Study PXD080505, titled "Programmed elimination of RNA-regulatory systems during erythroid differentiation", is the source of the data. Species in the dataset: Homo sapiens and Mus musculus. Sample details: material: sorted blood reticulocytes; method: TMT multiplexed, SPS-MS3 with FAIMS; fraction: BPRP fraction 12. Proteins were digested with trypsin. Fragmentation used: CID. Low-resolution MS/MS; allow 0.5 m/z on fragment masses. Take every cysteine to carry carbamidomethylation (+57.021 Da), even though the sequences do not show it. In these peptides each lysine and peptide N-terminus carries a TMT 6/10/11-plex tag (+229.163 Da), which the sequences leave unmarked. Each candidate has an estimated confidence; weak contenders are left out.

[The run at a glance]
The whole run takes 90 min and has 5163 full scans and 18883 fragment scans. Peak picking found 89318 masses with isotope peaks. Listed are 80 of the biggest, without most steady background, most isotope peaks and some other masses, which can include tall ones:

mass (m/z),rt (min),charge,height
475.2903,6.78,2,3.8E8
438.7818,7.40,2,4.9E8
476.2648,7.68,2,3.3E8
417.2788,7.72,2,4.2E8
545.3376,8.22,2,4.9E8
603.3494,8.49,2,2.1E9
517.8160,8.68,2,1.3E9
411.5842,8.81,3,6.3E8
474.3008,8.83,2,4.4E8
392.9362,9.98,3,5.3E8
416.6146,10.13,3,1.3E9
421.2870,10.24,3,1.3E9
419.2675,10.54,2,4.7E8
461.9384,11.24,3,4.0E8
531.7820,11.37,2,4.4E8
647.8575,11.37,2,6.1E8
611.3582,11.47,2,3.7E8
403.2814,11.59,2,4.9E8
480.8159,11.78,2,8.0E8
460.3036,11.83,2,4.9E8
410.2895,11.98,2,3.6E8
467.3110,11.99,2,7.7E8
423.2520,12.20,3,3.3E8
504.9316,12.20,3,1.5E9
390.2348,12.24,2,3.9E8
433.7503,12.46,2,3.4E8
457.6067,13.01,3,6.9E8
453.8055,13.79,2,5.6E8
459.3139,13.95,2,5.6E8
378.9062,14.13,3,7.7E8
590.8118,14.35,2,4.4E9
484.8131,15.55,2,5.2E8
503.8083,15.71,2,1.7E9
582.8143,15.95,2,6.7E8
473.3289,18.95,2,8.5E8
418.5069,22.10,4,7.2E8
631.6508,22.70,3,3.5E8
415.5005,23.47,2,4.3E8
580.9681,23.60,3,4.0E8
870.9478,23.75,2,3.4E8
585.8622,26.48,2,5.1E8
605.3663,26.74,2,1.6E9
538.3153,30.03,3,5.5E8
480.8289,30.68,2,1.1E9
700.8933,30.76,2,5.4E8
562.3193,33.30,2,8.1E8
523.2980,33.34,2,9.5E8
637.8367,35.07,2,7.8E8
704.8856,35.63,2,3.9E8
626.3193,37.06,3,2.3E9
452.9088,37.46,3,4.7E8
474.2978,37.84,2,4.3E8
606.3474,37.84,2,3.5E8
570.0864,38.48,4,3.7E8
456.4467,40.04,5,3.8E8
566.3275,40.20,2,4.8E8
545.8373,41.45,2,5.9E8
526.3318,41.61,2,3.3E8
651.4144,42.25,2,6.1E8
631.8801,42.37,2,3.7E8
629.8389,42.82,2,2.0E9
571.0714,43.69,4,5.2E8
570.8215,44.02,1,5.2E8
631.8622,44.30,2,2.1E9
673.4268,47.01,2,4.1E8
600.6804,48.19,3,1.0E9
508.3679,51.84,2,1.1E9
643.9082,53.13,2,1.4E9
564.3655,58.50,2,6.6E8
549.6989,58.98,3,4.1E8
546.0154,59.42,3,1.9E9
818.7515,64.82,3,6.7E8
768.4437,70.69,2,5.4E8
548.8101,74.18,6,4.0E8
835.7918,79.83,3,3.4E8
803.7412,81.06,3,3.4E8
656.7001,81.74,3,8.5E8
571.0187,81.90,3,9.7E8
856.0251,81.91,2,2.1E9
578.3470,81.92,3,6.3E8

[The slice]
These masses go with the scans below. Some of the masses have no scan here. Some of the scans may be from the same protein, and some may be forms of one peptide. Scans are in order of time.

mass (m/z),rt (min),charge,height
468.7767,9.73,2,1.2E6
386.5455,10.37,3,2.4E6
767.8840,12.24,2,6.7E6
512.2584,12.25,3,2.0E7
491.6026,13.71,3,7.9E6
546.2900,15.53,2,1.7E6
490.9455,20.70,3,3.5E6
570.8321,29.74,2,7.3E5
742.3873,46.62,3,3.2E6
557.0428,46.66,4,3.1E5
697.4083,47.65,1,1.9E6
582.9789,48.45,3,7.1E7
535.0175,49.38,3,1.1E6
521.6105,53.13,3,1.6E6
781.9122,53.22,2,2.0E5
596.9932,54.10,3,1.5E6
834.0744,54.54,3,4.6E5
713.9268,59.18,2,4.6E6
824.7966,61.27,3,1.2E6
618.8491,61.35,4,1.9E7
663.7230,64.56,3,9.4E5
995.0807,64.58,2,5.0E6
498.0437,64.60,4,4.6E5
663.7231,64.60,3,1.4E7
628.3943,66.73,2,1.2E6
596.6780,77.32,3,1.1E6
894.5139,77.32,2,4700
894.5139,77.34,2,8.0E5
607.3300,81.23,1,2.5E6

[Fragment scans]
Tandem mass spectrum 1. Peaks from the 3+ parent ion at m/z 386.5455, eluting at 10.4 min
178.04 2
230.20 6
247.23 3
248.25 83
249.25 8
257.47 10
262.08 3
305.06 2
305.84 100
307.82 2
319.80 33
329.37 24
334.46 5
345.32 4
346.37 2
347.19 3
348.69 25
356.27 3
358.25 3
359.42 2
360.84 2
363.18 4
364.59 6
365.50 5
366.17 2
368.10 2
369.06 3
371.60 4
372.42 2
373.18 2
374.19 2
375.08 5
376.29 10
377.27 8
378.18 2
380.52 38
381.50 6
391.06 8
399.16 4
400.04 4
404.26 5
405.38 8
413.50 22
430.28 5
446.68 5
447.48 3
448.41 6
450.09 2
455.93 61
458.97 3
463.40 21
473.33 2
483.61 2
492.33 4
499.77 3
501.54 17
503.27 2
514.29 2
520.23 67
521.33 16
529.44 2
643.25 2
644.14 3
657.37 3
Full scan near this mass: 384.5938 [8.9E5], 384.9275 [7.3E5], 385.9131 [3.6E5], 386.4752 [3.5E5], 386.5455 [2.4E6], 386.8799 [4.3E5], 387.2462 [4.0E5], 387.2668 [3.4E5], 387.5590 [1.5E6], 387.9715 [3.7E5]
Putative peptide: ISAHGNSSR 0.99
From: Bisphosphoglycerate mutase (Bpgm, P15327)
Peak annotations: 262.08 = y2+, 319.80 = b4++, 329.37 = y6++, 348.69 = b5++, 380.52 = precursor-H2O+++, 430.28 = b2+, 463.40 = y4+, 501.54 = b3+, 520.23 = y5+, 521.33 = y5+ isotope, 657.37 = y6+

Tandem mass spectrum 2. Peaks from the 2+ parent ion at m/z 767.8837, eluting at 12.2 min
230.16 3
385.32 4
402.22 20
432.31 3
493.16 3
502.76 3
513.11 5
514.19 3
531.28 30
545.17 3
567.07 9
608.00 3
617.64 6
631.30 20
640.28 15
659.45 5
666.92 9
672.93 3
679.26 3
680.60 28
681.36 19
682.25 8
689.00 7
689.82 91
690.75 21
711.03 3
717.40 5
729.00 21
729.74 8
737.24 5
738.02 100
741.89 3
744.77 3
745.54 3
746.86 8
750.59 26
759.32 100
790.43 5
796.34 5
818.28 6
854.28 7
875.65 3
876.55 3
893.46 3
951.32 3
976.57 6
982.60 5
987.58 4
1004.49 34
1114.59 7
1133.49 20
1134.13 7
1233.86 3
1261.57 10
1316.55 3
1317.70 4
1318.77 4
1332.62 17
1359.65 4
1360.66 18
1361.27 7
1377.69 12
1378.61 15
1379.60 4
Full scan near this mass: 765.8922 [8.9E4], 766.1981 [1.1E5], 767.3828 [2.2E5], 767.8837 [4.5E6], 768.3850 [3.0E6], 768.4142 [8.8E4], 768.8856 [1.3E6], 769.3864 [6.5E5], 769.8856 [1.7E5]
Putative peptide: MALNHGEEQVR with a sodium ion in place of a proton (+21.982 Da) (unlocalised) 0.90
From: Bisphosphoglycerate mutase (Bpgm, P15327)
Peak annotations: 402.22 = y3+, 432.31 = b2+, 531.28 = y4+, 545.17 = b3+, 631.30 = a4+ or b9++, 659.45 = b4+, 759.32 = precursor-H2O++, 796.34 = b5+, 976.57 = a7+, 987.58 = b7-NH3+, 1004.49 = b7+, 1133.49 = b8+, 1261.57 = b9+, 1332.62 = a10+, 1360.66 = b10+

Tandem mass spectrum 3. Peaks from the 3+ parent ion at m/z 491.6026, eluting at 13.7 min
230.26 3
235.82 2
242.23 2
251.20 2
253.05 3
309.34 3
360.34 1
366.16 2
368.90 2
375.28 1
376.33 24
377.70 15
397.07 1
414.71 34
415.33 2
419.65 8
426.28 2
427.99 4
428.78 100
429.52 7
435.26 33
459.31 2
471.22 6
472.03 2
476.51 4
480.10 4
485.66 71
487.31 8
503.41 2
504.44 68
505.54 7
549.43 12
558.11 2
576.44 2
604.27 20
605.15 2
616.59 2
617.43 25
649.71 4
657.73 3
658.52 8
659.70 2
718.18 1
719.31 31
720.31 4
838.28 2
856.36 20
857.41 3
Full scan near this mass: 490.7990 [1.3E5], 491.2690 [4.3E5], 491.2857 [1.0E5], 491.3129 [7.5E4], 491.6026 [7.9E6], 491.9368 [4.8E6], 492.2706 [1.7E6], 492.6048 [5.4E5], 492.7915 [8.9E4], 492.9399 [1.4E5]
Putative peptide: MNEDHIQK 0.99
From: Serine/threonine-protein kinase RIO3 (Riok3, Q9DBU3)
Peak annotations: 309.34 = y3++, 376.33 = y1+, 377.70 = y4++, 419.65 = b5-H2O++, 426.28 = y5-H2O++, 428.78 = b5++, 435.26 = y5++, 487.31 = y2-NH3+, 504.44 = y2+, 505.54 = y2+ isotope, 549.43 = b7++, 604.27 = b3+, 605.15 = b3+ isotope, 617.43 = y3+, 719.31 = b4+, 720.31 = b4+ isotope, 856.36 = b5+, 857.41 = b5+ isotope

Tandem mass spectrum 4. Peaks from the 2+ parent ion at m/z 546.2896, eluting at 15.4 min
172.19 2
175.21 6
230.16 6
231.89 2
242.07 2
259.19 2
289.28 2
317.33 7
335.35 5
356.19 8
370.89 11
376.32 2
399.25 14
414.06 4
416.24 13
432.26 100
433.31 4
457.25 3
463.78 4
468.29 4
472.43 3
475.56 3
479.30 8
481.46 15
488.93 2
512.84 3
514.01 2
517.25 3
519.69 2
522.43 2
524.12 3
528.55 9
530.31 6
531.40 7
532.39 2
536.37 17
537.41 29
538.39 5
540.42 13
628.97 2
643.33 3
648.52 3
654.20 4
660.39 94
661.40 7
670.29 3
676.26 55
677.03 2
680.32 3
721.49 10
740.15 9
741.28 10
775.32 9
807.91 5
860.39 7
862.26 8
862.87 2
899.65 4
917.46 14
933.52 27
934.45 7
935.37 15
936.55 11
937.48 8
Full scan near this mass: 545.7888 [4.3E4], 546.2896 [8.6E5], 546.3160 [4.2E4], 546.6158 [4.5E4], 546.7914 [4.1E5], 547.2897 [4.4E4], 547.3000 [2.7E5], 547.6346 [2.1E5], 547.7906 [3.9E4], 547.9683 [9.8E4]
Putative peptide: SDIMPSGR 0.90
From: Pumilio homolog 2 (Pum2, Q80U58)
Peak annotations: 175.21 = y1+, 289.28 = a1+, 317.33 = b1+, 399.25 = y4-NH3+, 416.24 = y4+, 432.26 = b2+, 433.31 = b2+ isotope, 517.25 = a3+, 530.31 = y5-NH3+, 537.41 = precursor-H2O++, 643.33 = y6-NH3+, 660.39 = y6+, 661.40 = y6+ isotope, 676.26 = b4+, 775.32 = y7+, 860.39 = b6+, 917.46 = b7+

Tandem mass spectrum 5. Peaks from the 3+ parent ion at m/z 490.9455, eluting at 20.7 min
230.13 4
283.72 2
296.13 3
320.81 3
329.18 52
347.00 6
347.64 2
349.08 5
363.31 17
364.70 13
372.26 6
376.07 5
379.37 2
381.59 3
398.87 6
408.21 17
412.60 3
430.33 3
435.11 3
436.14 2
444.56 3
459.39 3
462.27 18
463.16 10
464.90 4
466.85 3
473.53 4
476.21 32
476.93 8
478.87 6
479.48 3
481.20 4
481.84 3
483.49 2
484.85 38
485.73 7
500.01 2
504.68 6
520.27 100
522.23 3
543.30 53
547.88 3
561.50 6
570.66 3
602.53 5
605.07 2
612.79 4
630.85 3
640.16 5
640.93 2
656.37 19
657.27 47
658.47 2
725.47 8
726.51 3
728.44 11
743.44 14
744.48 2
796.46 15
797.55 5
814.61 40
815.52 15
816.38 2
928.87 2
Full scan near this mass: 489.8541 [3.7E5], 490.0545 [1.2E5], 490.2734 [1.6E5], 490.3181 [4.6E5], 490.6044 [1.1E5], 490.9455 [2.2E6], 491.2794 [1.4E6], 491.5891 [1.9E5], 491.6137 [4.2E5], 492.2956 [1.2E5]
Against scan 1, the neutral mass is about 313.20 Da heavier. The peaks in common include that scan's y4+, y5+, y6+ and y6++. Moved by the same mass, divided by the ion's charge: that scan's b2+ to 743.44 (b5+ here), b3+ to 814.61 (b6+ here), b4++ to 476.21 (b7++ here).
Putative peptide: SILISAHGNSSR 0.99
From: Bisphosphoglycerate mutase (Bpgm, P15327)
Peak annotations: 329.18 = y6++, 349.08 = y3+, 364.70 = y7++, 408.21 = y8++ or b6++, 430.33 = b2+, 463.16 = y4+, 464.90 = y9++, 476.21 = b7++, 484.85 = precursor-H2O+++, 520.27 = y5+, 543.30 = b3+, 656.37 = b4+, 657.27 = y6+, 725.47 = b5-H2O+, 726.51 = b5-H2O+ isotope, 728.44 = y7+, 743.44 = b5+, 744.48 = b5+ isotope, 796.46 = b6-H2O+, 797.55 = b6-H2O+ isotope, 814.61 = b6+, 815.52 = b6+ isotope

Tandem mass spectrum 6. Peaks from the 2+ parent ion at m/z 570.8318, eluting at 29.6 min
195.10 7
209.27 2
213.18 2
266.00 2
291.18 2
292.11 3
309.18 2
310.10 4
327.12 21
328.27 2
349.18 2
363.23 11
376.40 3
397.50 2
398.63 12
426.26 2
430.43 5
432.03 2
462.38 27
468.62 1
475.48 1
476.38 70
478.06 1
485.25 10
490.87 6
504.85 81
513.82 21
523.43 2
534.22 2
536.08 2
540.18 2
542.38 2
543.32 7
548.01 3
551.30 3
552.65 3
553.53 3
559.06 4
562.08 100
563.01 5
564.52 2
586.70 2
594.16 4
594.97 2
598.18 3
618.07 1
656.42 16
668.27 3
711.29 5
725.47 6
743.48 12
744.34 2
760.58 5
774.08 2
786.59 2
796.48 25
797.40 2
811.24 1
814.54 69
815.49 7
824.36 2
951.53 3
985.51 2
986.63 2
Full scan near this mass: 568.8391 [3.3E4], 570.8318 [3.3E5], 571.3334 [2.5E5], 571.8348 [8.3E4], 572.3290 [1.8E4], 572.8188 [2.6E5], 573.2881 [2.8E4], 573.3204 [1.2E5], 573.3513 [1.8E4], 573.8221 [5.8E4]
Against scan 5, this peptide measures about 330.17 Da lighter. The peaks in common include that scan's b3+, b4+, b5+, b6+ and b7++. Shifted by that mass: scan 5's y6+ to 327.12 (y3+ here).
Putative peptide: SILISAHGN 0.99
From: Bisphosphoglycerate mutase (Bpgm, P15327)
Peak annotations: 309.18 = y3-H2O+, 310.10 = y3-NH3+, 327.12 = y3+, 476.38 = b7++, 485.25 = y5+, 504.85 = b8++, 543.32 = b3+, 562.08 = precursor-H2O++, 656.42 = b4+, 711.29 = y7+, 725.47 = b5-H2O+, 743.48 = b5+, 744.34 = b5+ isotope, 796.48 = b6-H2O+, 797.40 = b6-H2O+ isotope, 814.54 = b6+, 815.49 = b6+ isotope, 824.36 = y8+, 951.53 = b7+

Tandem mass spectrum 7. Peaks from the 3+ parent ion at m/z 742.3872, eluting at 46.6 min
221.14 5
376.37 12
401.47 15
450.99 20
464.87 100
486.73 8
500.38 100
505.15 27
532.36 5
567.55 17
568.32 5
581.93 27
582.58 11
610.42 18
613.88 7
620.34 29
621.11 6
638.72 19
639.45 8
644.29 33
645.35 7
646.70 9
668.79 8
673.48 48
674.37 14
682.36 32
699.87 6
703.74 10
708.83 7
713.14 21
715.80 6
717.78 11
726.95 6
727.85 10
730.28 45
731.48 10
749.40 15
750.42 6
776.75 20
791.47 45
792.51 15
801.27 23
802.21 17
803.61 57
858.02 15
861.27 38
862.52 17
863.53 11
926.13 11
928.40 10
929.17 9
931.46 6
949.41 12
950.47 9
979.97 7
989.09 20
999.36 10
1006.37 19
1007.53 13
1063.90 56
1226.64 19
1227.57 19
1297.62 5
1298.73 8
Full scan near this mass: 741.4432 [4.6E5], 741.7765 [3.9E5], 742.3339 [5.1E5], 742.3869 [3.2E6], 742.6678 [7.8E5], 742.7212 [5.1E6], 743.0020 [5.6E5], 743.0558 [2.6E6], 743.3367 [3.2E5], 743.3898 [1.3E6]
Putative peptide: ESVVFHAYGGSLEDEK 0.99
From: Serine/threonine-protein kinase RIO3 (Riok3, Q9DBU3)
Peak annotations: 376.37 = y1+, 464.87 = b6++, 500.38 = b7++, 505.15 = y2+, 532.36 = y8++, 581.93 = b8++, 610.42 = b9++, 613.88 = y9++, 620.34 = y3+, 638.72 = b10++, 644.29 = b4+, 645.35 = b4+ isotope, 673.48 = b11-H2O++, 682.36 = b11++, 708.83 = y11-H2O++, 717.78 = y11++, 749.40 = y4+, 750.42 = y4+ isotope, 791.47 = b5+ or y12++, 803.61 = b13++, 861.27 = b14++, 862.52 = y5+, 863.53 = y5+ isotope, 928.40 = b6+, 931.46 = y6-H2O+, 949.41 = y6+, 999.36 = b7+, 1006.37 = y7+, 1007.53 = y7+ isotope, 1226.64 = y9+, 1297.62 = y10+

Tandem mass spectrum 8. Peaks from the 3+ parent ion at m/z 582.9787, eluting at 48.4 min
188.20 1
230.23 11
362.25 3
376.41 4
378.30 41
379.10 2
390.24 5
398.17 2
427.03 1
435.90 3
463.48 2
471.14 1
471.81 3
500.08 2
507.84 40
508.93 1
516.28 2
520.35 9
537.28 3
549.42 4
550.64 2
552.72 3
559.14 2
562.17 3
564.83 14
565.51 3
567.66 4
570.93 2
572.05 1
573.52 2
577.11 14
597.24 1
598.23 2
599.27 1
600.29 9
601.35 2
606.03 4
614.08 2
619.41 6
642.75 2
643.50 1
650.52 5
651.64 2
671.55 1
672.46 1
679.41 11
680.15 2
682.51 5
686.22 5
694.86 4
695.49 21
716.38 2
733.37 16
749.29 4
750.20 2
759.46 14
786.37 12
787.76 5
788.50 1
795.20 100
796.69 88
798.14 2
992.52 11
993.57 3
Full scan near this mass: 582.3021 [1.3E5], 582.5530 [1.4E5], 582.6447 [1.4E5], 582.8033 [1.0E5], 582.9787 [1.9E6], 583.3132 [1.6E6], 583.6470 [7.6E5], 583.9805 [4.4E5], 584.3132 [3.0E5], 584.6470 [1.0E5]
Putative peptide: CFIVGADNVGSK with a sodium ion in place of a proton (+21.982 Da); the site is not settled 0.40
From: Large ribosomal subunit protein uL10 (Rplp0, P14869) (or a close relative), if the peptide is right
Peak annotations: 362.25 = a1+, 376.41 = y1+, 390.24 = b1+, 435.90 = y6++, 463.48 = y2+, 507.84 = b7++, 520.35 = y3+, 537.28 = b2+, 549.42 = y9++, 564.83 = b8++, 577.11 = precursor-H2O+++, 619.41 = y4+, 650.52 = b3+, 651.64 = b3+ isotope, 679.41 = y11++, 733.37 = y5+, 749.29 = b4+, 750.20 = b4+ isotope

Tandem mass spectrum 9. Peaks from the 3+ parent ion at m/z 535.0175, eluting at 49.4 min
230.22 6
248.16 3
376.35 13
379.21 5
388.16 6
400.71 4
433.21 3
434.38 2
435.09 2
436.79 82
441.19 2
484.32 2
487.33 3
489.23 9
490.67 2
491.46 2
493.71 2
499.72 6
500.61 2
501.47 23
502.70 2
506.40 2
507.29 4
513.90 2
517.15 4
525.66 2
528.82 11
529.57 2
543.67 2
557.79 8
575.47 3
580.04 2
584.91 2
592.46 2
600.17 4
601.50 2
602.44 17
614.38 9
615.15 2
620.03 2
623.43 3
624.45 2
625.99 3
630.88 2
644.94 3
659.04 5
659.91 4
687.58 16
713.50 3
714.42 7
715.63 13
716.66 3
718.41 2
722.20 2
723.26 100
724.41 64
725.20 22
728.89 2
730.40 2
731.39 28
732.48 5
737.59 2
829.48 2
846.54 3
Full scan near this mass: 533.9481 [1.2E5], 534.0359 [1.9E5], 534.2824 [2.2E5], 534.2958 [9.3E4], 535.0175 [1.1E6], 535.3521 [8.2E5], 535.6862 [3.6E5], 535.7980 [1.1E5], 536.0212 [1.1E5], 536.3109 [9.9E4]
Putative peptide: GLKDELLK 0.99
From: Switch-associated protein 70 (Swap70, Q6A028)
Peak annotations: 376.35 = y1+, 436.79 = b4++, 489.23 = y2+, 501.47 = b5++, 602.44 = y3+ or y6++, 614.38 = b7++, 659.04 = y7++, 731.39 = y4+, 732.48 = y4+ isotope, 846.54 = y5+

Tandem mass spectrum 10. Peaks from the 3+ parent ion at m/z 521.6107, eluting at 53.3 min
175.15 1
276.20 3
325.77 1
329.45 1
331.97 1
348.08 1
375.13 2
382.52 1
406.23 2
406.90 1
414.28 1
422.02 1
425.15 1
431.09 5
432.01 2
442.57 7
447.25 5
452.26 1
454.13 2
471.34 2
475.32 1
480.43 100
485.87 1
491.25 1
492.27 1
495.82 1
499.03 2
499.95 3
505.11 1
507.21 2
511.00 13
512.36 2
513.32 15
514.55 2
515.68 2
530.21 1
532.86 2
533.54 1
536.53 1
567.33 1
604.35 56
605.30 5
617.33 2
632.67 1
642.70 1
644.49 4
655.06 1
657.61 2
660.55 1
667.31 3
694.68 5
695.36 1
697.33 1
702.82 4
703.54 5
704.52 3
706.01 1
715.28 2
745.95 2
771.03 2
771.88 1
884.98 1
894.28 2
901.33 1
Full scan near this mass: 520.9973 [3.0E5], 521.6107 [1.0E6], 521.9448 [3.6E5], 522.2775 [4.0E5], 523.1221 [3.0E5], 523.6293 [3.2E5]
Putative peptide: VCDVPLDQLPR plus a sodium ion in place of a proton (+21.982 Da), site not determined 0.90
From: Bisphosphoglycerate mutase (Bpgm, P15327)
Peak annotations: 431.09 = y7++, 480.43 = y8++, 513.32 = y4+, 604.35 = b3+, 605.30 = b3+ isotope, 703.54 = b4+

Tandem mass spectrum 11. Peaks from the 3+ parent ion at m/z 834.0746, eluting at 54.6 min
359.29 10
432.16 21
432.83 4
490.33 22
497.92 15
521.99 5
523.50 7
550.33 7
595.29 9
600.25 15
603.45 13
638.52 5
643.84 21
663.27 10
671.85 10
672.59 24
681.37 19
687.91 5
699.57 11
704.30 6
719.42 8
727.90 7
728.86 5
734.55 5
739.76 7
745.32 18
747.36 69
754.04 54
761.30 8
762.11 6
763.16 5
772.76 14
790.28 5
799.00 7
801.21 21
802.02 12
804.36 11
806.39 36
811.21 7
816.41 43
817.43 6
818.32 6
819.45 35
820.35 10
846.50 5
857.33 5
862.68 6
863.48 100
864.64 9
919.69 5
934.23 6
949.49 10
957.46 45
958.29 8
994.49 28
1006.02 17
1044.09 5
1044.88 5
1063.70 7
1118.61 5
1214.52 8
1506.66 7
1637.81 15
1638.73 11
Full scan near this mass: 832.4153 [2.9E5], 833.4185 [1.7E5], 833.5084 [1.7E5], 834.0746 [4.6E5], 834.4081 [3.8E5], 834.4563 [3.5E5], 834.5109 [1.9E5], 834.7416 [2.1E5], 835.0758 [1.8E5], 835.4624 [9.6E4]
Putative peptide: DDDEGPVSNQGYMPYLNK 0.99
From: Switch-associated protein 70 (Swap70, Q6A028)
Peak annotations: 359.29 = y1-NH3+, 432.16 = a2+ or y5++, 490.33 = y2+, 497.92 = y6++, 603.45 = y3+, 643.84 = b10++, 663.27 = b11-H2O++ or y9-NH3++, 671.85 = y9++, 672.59 = b11++, 704.30 = b4+, 745.32 = b12-H2O++ or b12-NH3++, 754.04 = b12++, 761.30 = b5+, 772.76 = y11++, 819.45 = b13++, 846.50 = y5-NH3+, 863.48 = y5+, 864.64 = y5+ isotope, 949.49 = b15++, 957.46 = b7+, 958.29 = b7+ isotope, 994.49 = y6+, 1006.02 = b16++, 1214.52 = y8+, 1506.66 = b12+, 1637.81 = b13+, 1638.73 = b13+ isotope

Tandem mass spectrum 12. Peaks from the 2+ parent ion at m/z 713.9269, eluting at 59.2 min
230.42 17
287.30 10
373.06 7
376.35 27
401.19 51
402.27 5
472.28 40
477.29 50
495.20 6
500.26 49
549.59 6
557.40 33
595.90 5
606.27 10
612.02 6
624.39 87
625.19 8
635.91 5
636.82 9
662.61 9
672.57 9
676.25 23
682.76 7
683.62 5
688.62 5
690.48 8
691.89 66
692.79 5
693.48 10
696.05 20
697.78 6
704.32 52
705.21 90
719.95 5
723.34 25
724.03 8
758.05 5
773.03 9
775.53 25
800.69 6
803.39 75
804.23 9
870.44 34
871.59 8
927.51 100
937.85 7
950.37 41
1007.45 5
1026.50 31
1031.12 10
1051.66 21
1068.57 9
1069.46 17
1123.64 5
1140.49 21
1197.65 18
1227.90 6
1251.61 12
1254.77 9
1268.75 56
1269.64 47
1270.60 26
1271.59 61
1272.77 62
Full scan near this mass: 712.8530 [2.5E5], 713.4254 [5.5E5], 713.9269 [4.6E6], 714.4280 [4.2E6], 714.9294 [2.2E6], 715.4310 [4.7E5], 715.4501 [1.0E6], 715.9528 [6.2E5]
Putative peptide: GNVGFVFTK 0.99
From: Large ribosomal subunit protein uL10 (Rplp0, P14869) (or a close relative)
Peak annotations: 287.30 = b1+, 373.06 = a2+, 376.35 = y1+, 401.19 = b2+, 402.27 = b2+ isotope, 472.28 = a3+, 477.29 = y2+, 500.26 = b3+, 557.40 = b4+, 606.27 = y3-H2O+, 624.39 = y3+, 625.19 = y3+ isotope, 704.32 = b5+, 705.21 = precursor-H2O++, 723.34 = y4+, 803.39 = b6+, 804.23 = b6+ isotope, 870.44 = y5+, 871.59 = y5+ isotope, 927.51 = y6+, 950.37 = b7+, 1026.50 = y7+, 1051.66 = b8+, 1123.64 = y8-NH3+, 1140.49 = y8+

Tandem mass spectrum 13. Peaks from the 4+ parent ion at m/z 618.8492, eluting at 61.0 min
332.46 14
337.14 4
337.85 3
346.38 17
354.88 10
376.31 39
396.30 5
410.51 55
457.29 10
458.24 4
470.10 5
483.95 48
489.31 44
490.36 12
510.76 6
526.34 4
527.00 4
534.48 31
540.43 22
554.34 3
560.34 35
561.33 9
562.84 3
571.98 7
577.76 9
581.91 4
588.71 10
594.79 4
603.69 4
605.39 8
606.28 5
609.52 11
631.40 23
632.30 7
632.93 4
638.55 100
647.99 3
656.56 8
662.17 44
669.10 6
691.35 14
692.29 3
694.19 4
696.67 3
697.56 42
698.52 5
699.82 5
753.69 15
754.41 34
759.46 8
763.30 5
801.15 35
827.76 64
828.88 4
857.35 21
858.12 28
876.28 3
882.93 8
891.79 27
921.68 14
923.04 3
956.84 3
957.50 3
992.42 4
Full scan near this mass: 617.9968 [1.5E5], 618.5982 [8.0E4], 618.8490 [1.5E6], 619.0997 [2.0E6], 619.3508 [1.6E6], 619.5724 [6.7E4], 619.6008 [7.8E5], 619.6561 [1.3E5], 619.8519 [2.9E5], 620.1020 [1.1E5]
Putative peptide: AVGPHQFLGNQEAIQAAIK with a sodium ion in place of a proton (+21.982 Da); the site is not settled 0.90
From: Bisphosphoglycerate mutase (Bpgm, P15327)
Peak annotations: 346.38 = b5++, 376.31 = y1+, 410.51 = b6++, 457.29 = b3+, 458.24 = b3+ isotope, 483.95 = b7++, 489.31 = y2+, 490.36 = y2+ isotope, 526.34 = a4+, 540.43 = b8++, 554.34 = b4+, 560.34 = y3+, 561.33 = y3+ isotope, 631.40 = y4+, 632.30 = y4+ isotope, 691.35 = b5+, 692.29 = b5+ isotope, 697.56 = y11++, 754.41 = y12++, 759.46 = y5+, 801.15 = b13++, 827.76 = y13++, 857.35 = b14++, 882.93 = y14-NH3++ or y14-H2O++, 891.79 = y14++, 921.68 = b15++

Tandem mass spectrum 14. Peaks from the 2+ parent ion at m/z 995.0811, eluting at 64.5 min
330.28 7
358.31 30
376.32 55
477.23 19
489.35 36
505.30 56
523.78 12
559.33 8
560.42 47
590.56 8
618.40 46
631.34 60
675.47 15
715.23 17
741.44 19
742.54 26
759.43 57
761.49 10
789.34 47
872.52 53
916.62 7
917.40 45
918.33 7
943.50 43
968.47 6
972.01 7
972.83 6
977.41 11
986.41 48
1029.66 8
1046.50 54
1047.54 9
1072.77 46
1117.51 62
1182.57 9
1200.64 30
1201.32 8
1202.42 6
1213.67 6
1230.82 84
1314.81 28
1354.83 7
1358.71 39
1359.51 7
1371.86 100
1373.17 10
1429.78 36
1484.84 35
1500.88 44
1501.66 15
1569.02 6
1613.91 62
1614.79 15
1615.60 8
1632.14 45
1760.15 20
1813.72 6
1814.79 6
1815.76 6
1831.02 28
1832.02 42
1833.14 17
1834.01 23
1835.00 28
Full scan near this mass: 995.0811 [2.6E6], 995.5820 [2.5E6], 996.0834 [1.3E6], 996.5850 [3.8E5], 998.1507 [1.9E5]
Relative to scan 13, this peptide measures about 483.22 Da lighter. Shared peaks include scan 13's y1+, y2+, y3+, y4+ and y5+.
Putative peptide: QFLGNQEAIQAAIK 0.99
From: Bisphosphoglycerate mutase (Bpgm, P15327)
Peak annotations: 330.28 = a1+, 358.31 = b1+, 376.32 = y1+, 477.23 = a2+, 489.35 = y2+, 505.30 = b2+, 560.42 = y3+, 590.56 = a3+, 618.40 = b3+, 631.34 = y4+, 675.47 = b4+, 741.44 = y5-H2O+, 742.54 = y5-NH3+, 759.43 = y5+, 761.49 = a5+, 789.34 = b5+, 872.52 = y6+, 917.40 = b6+, 918.33 = b6+ isotope, 943.50 = y7+, 986.41 = precursor-H2O++, 1029.66 = b7-NH3+, 1046.50 = b7+, 1047.54 = b7+ isotope, 1072.77 = y8+, 1117.51 = b8+, 1182.57 = y9-H2O+, 1200.64 = y9+, 1213.67 = b9-NH3+, 1230.82 = b9+, 1314.81 = y10+, 1354.83 = y11-NH3+, 1358.71 = b10+, 1359.51 = b10+ isotope, 1371.86 = y11+, 1429.78 = b11+, 1484.84 = y12+, 1500.88 = b12+, 1613.91 = b13+, 1614.79 = b13+ isotope, 1632.14 = y13+

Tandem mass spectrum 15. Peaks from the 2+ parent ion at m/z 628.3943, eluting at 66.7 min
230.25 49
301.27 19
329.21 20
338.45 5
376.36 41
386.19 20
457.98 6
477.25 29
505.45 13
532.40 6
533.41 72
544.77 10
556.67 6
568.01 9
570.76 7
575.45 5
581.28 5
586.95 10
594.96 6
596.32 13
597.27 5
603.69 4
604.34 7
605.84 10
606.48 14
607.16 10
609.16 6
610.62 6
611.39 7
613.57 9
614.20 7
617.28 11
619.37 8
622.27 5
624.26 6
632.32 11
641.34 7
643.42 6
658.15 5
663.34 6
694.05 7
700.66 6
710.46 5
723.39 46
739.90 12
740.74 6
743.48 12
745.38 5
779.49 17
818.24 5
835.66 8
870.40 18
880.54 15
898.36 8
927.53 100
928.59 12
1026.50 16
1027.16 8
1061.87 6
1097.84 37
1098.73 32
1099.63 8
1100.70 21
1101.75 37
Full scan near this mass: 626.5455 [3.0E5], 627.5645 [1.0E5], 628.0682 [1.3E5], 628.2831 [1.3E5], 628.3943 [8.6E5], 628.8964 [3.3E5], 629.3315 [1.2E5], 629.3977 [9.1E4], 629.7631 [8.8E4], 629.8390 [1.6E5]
Compared with scan 12, this peptide measures about 171.07 Da lighter. The peaks in common include scan 12's y1+, y2+, y3+, y4+, y5+ and y6+. Shifted by that mass: scan 12's b3+ to 329.21 (b1+ here), b4+ to 386.19 (b2+ here), b5+ to 533.41 (b3+ here), b6+ to 632.32 (b4+ here), b7+ to 779.49 (b5+ here).
Putative peptide: VGFVFTK 0.99
From: Large ribosomal subunit protein uL10 (Rplp0, P14869) (or a close relative)
Peak annotations: 301.27 = a1+, 329.21 = b1+, 376.36 = y1+, 386.19 = b2+, 477.25 = y2+, 505.45 = a3+, 533.41 = b3+, 604.34 = a4+, 606.48 = y3-H2O+, 619.37 = precursor-H2O++, 624.26 = y3+, 632.32 = b4+, 723.39 = y4+, 779.49 = b5+, 870.40 = y5+, 880.54 = b6+, 927.53 = y6+, 928.59 = y6+ isotope

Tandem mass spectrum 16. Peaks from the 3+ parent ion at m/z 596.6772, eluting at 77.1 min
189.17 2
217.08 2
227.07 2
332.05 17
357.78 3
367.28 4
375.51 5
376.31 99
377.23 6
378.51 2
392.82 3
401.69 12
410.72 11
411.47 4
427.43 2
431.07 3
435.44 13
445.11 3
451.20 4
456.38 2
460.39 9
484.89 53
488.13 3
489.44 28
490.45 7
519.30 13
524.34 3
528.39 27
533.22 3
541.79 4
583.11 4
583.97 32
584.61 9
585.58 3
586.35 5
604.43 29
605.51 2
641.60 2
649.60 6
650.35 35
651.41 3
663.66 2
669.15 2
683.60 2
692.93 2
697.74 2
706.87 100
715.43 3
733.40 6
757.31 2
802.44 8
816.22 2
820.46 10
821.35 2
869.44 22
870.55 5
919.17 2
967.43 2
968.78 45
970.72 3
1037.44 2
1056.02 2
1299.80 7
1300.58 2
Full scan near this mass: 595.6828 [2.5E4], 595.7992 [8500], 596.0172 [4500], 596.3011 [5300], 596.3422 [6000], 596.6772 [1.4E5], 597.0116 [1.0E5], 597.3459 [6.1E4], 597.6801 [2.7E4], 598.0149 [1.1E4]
Putative peptide: IISYYVSEDLK 0.99
From: Switch-associated protein 70 (Swap70, Q6A028)
Peak annotations: 367.28 = y4++, 376.31 = y1+, 377.23 = y1+ isotope, 401.69 = y5-H2O++, 410.72 = y5++, 435.44 = b5++, 456.38 = b2+, 460.39 = y6++, 484.89 = b6++, 489.44 = y2+, 490.45 = y2+ isotope, 519.30 = b7-H2O++, 528.39 = b7++, 541.79 = y7++, 583.97 = b8-H2O++, 586.35 = y3-H2O+, 604.43 = y3+, 605.51 = y3+ isotope, 650.35 = b9++, 706.87 = b10++, 715.43 = y4-H2O+, 733.40 = y4+, 802.44 = y5-H2O+, 820.46 = y5+, 821.35 = y5+ isotope, 869.44 = b5+, 870.55 = b5+ isotope, 968.78 = b6+, 1299.80 = b9+

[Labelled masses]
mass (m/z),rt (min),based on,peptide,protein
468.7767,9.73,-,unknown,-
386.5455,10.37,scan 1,ISAHGNSSR,Bpgm
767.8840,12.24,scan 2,"MALNHGEEQVR, carrying a sodium ion in place of a proton (+21.982 Da) at an undetermined site",Bpgm
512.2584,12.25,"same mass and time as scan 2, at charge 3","MALNHGEEQVR plus a sodium ion in place of a proton (+21.982 Da), site not determined",Bpgm
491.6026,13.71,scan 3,MNEDHIQK,Riok3
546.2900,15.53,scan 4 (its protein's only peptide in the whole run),SDIMPSGR,Pum2 (rests on one peptide)
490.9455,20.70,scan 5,SILISAHGNSSR,Bpgm
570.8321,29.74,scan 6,SILISAHGN,Bpgm
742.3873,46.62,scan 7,ESVVFHAYGGSLEDEK,Riok3
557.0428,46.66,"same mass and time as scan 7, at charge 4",ESVVFHAYGGSLEDEK,Riok3
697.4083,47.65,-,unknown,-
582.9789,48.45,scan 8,CFIVGADNVGSK with a sodium ion in place of a proton (+21.982 Da); the site is not settled (only a guess),"Rplp0 (or a close relative), if the peptide is right"
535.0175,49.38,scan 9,GLKDELLK,Swap70
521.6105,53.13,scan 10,"VCDVPLDQLPR and a sodium ion in place of a proton (+21.982 Da), position not fixed by the fragments",Bpgm
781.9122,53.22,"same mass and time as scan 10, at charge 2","VCDVPLDQLPR and a sodium ion in place of a proton (+21.982 Da), position not fixed by the fragments",Bpgm
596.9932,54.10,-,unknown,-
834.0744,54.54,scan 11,DDDEGPVSNQGYMPYLNK,Swap70
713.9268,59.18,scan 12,GNVGFVFTK,Rplp0 (or a close relative)
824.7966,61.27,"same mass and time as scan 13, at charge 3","AVGPHQFLGNQEAIQAAIK plus a sodium ion in place of a proton (+21.982 Da), site not determined",Bpgm
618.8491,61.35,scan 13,"AVGPHQFLGNQEAIQAAIK and a sodium ion in place of a proton (+21.982 Da), position not fixed by the fragments",Bpgm
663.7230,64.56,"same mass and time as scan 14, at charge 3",QFLGNQEAIQAAIK,Bpgm
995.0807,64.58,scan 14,QFLGNQEAIQAAIK,Bpgm
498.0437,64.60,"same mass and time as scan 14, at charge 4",QFLGNQEAIQAAIK,Bpgm
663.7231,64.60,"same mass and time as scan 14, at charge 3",QFLGNQEAIQAAIK,Bpgm
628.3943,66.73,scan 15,VGFVFTK,Rplp0 (or a close relative)
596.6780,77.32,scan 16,IISYYVSEDLK,Swap70
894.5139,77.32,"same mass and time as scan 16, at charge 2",IISYYVSEDLK,Swap70
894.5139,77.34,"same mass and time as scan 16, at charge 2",IISYYVSEDLK,Swap70
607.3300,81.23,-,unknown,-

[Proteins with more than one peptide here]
- Scans 1, 2, 5, 6, 10, 13 and 14: 7 peptides of Bisphosphoglycerate mutase (Bpgm, P15327). These scans cover residues 103-113, 144-154, 182-193 and 228-246 of its 259 residues.
- Scans 3 and 7: 2 peptides of Serine/threonine-protein kinase RIO3 (Riok3, Q9DBU3). These scans cover residues 262-277 and 491-498 of its 519 residues.
- Scans 9, 11 and 16: 3 peptides of Switch-associated protein 70 (Swap70, Q6A028). These scans cover residues 3-10, 58-75 and 238-248 of its 585 residues.
- Scans 12 and 15: 2 peptides of Large ribosomal subunit protein uL10 (Rplp0, P14869). These scans cover residues 84-92 of its 317 residues. Each could also come from a close relative. Scan 8 may belong here too.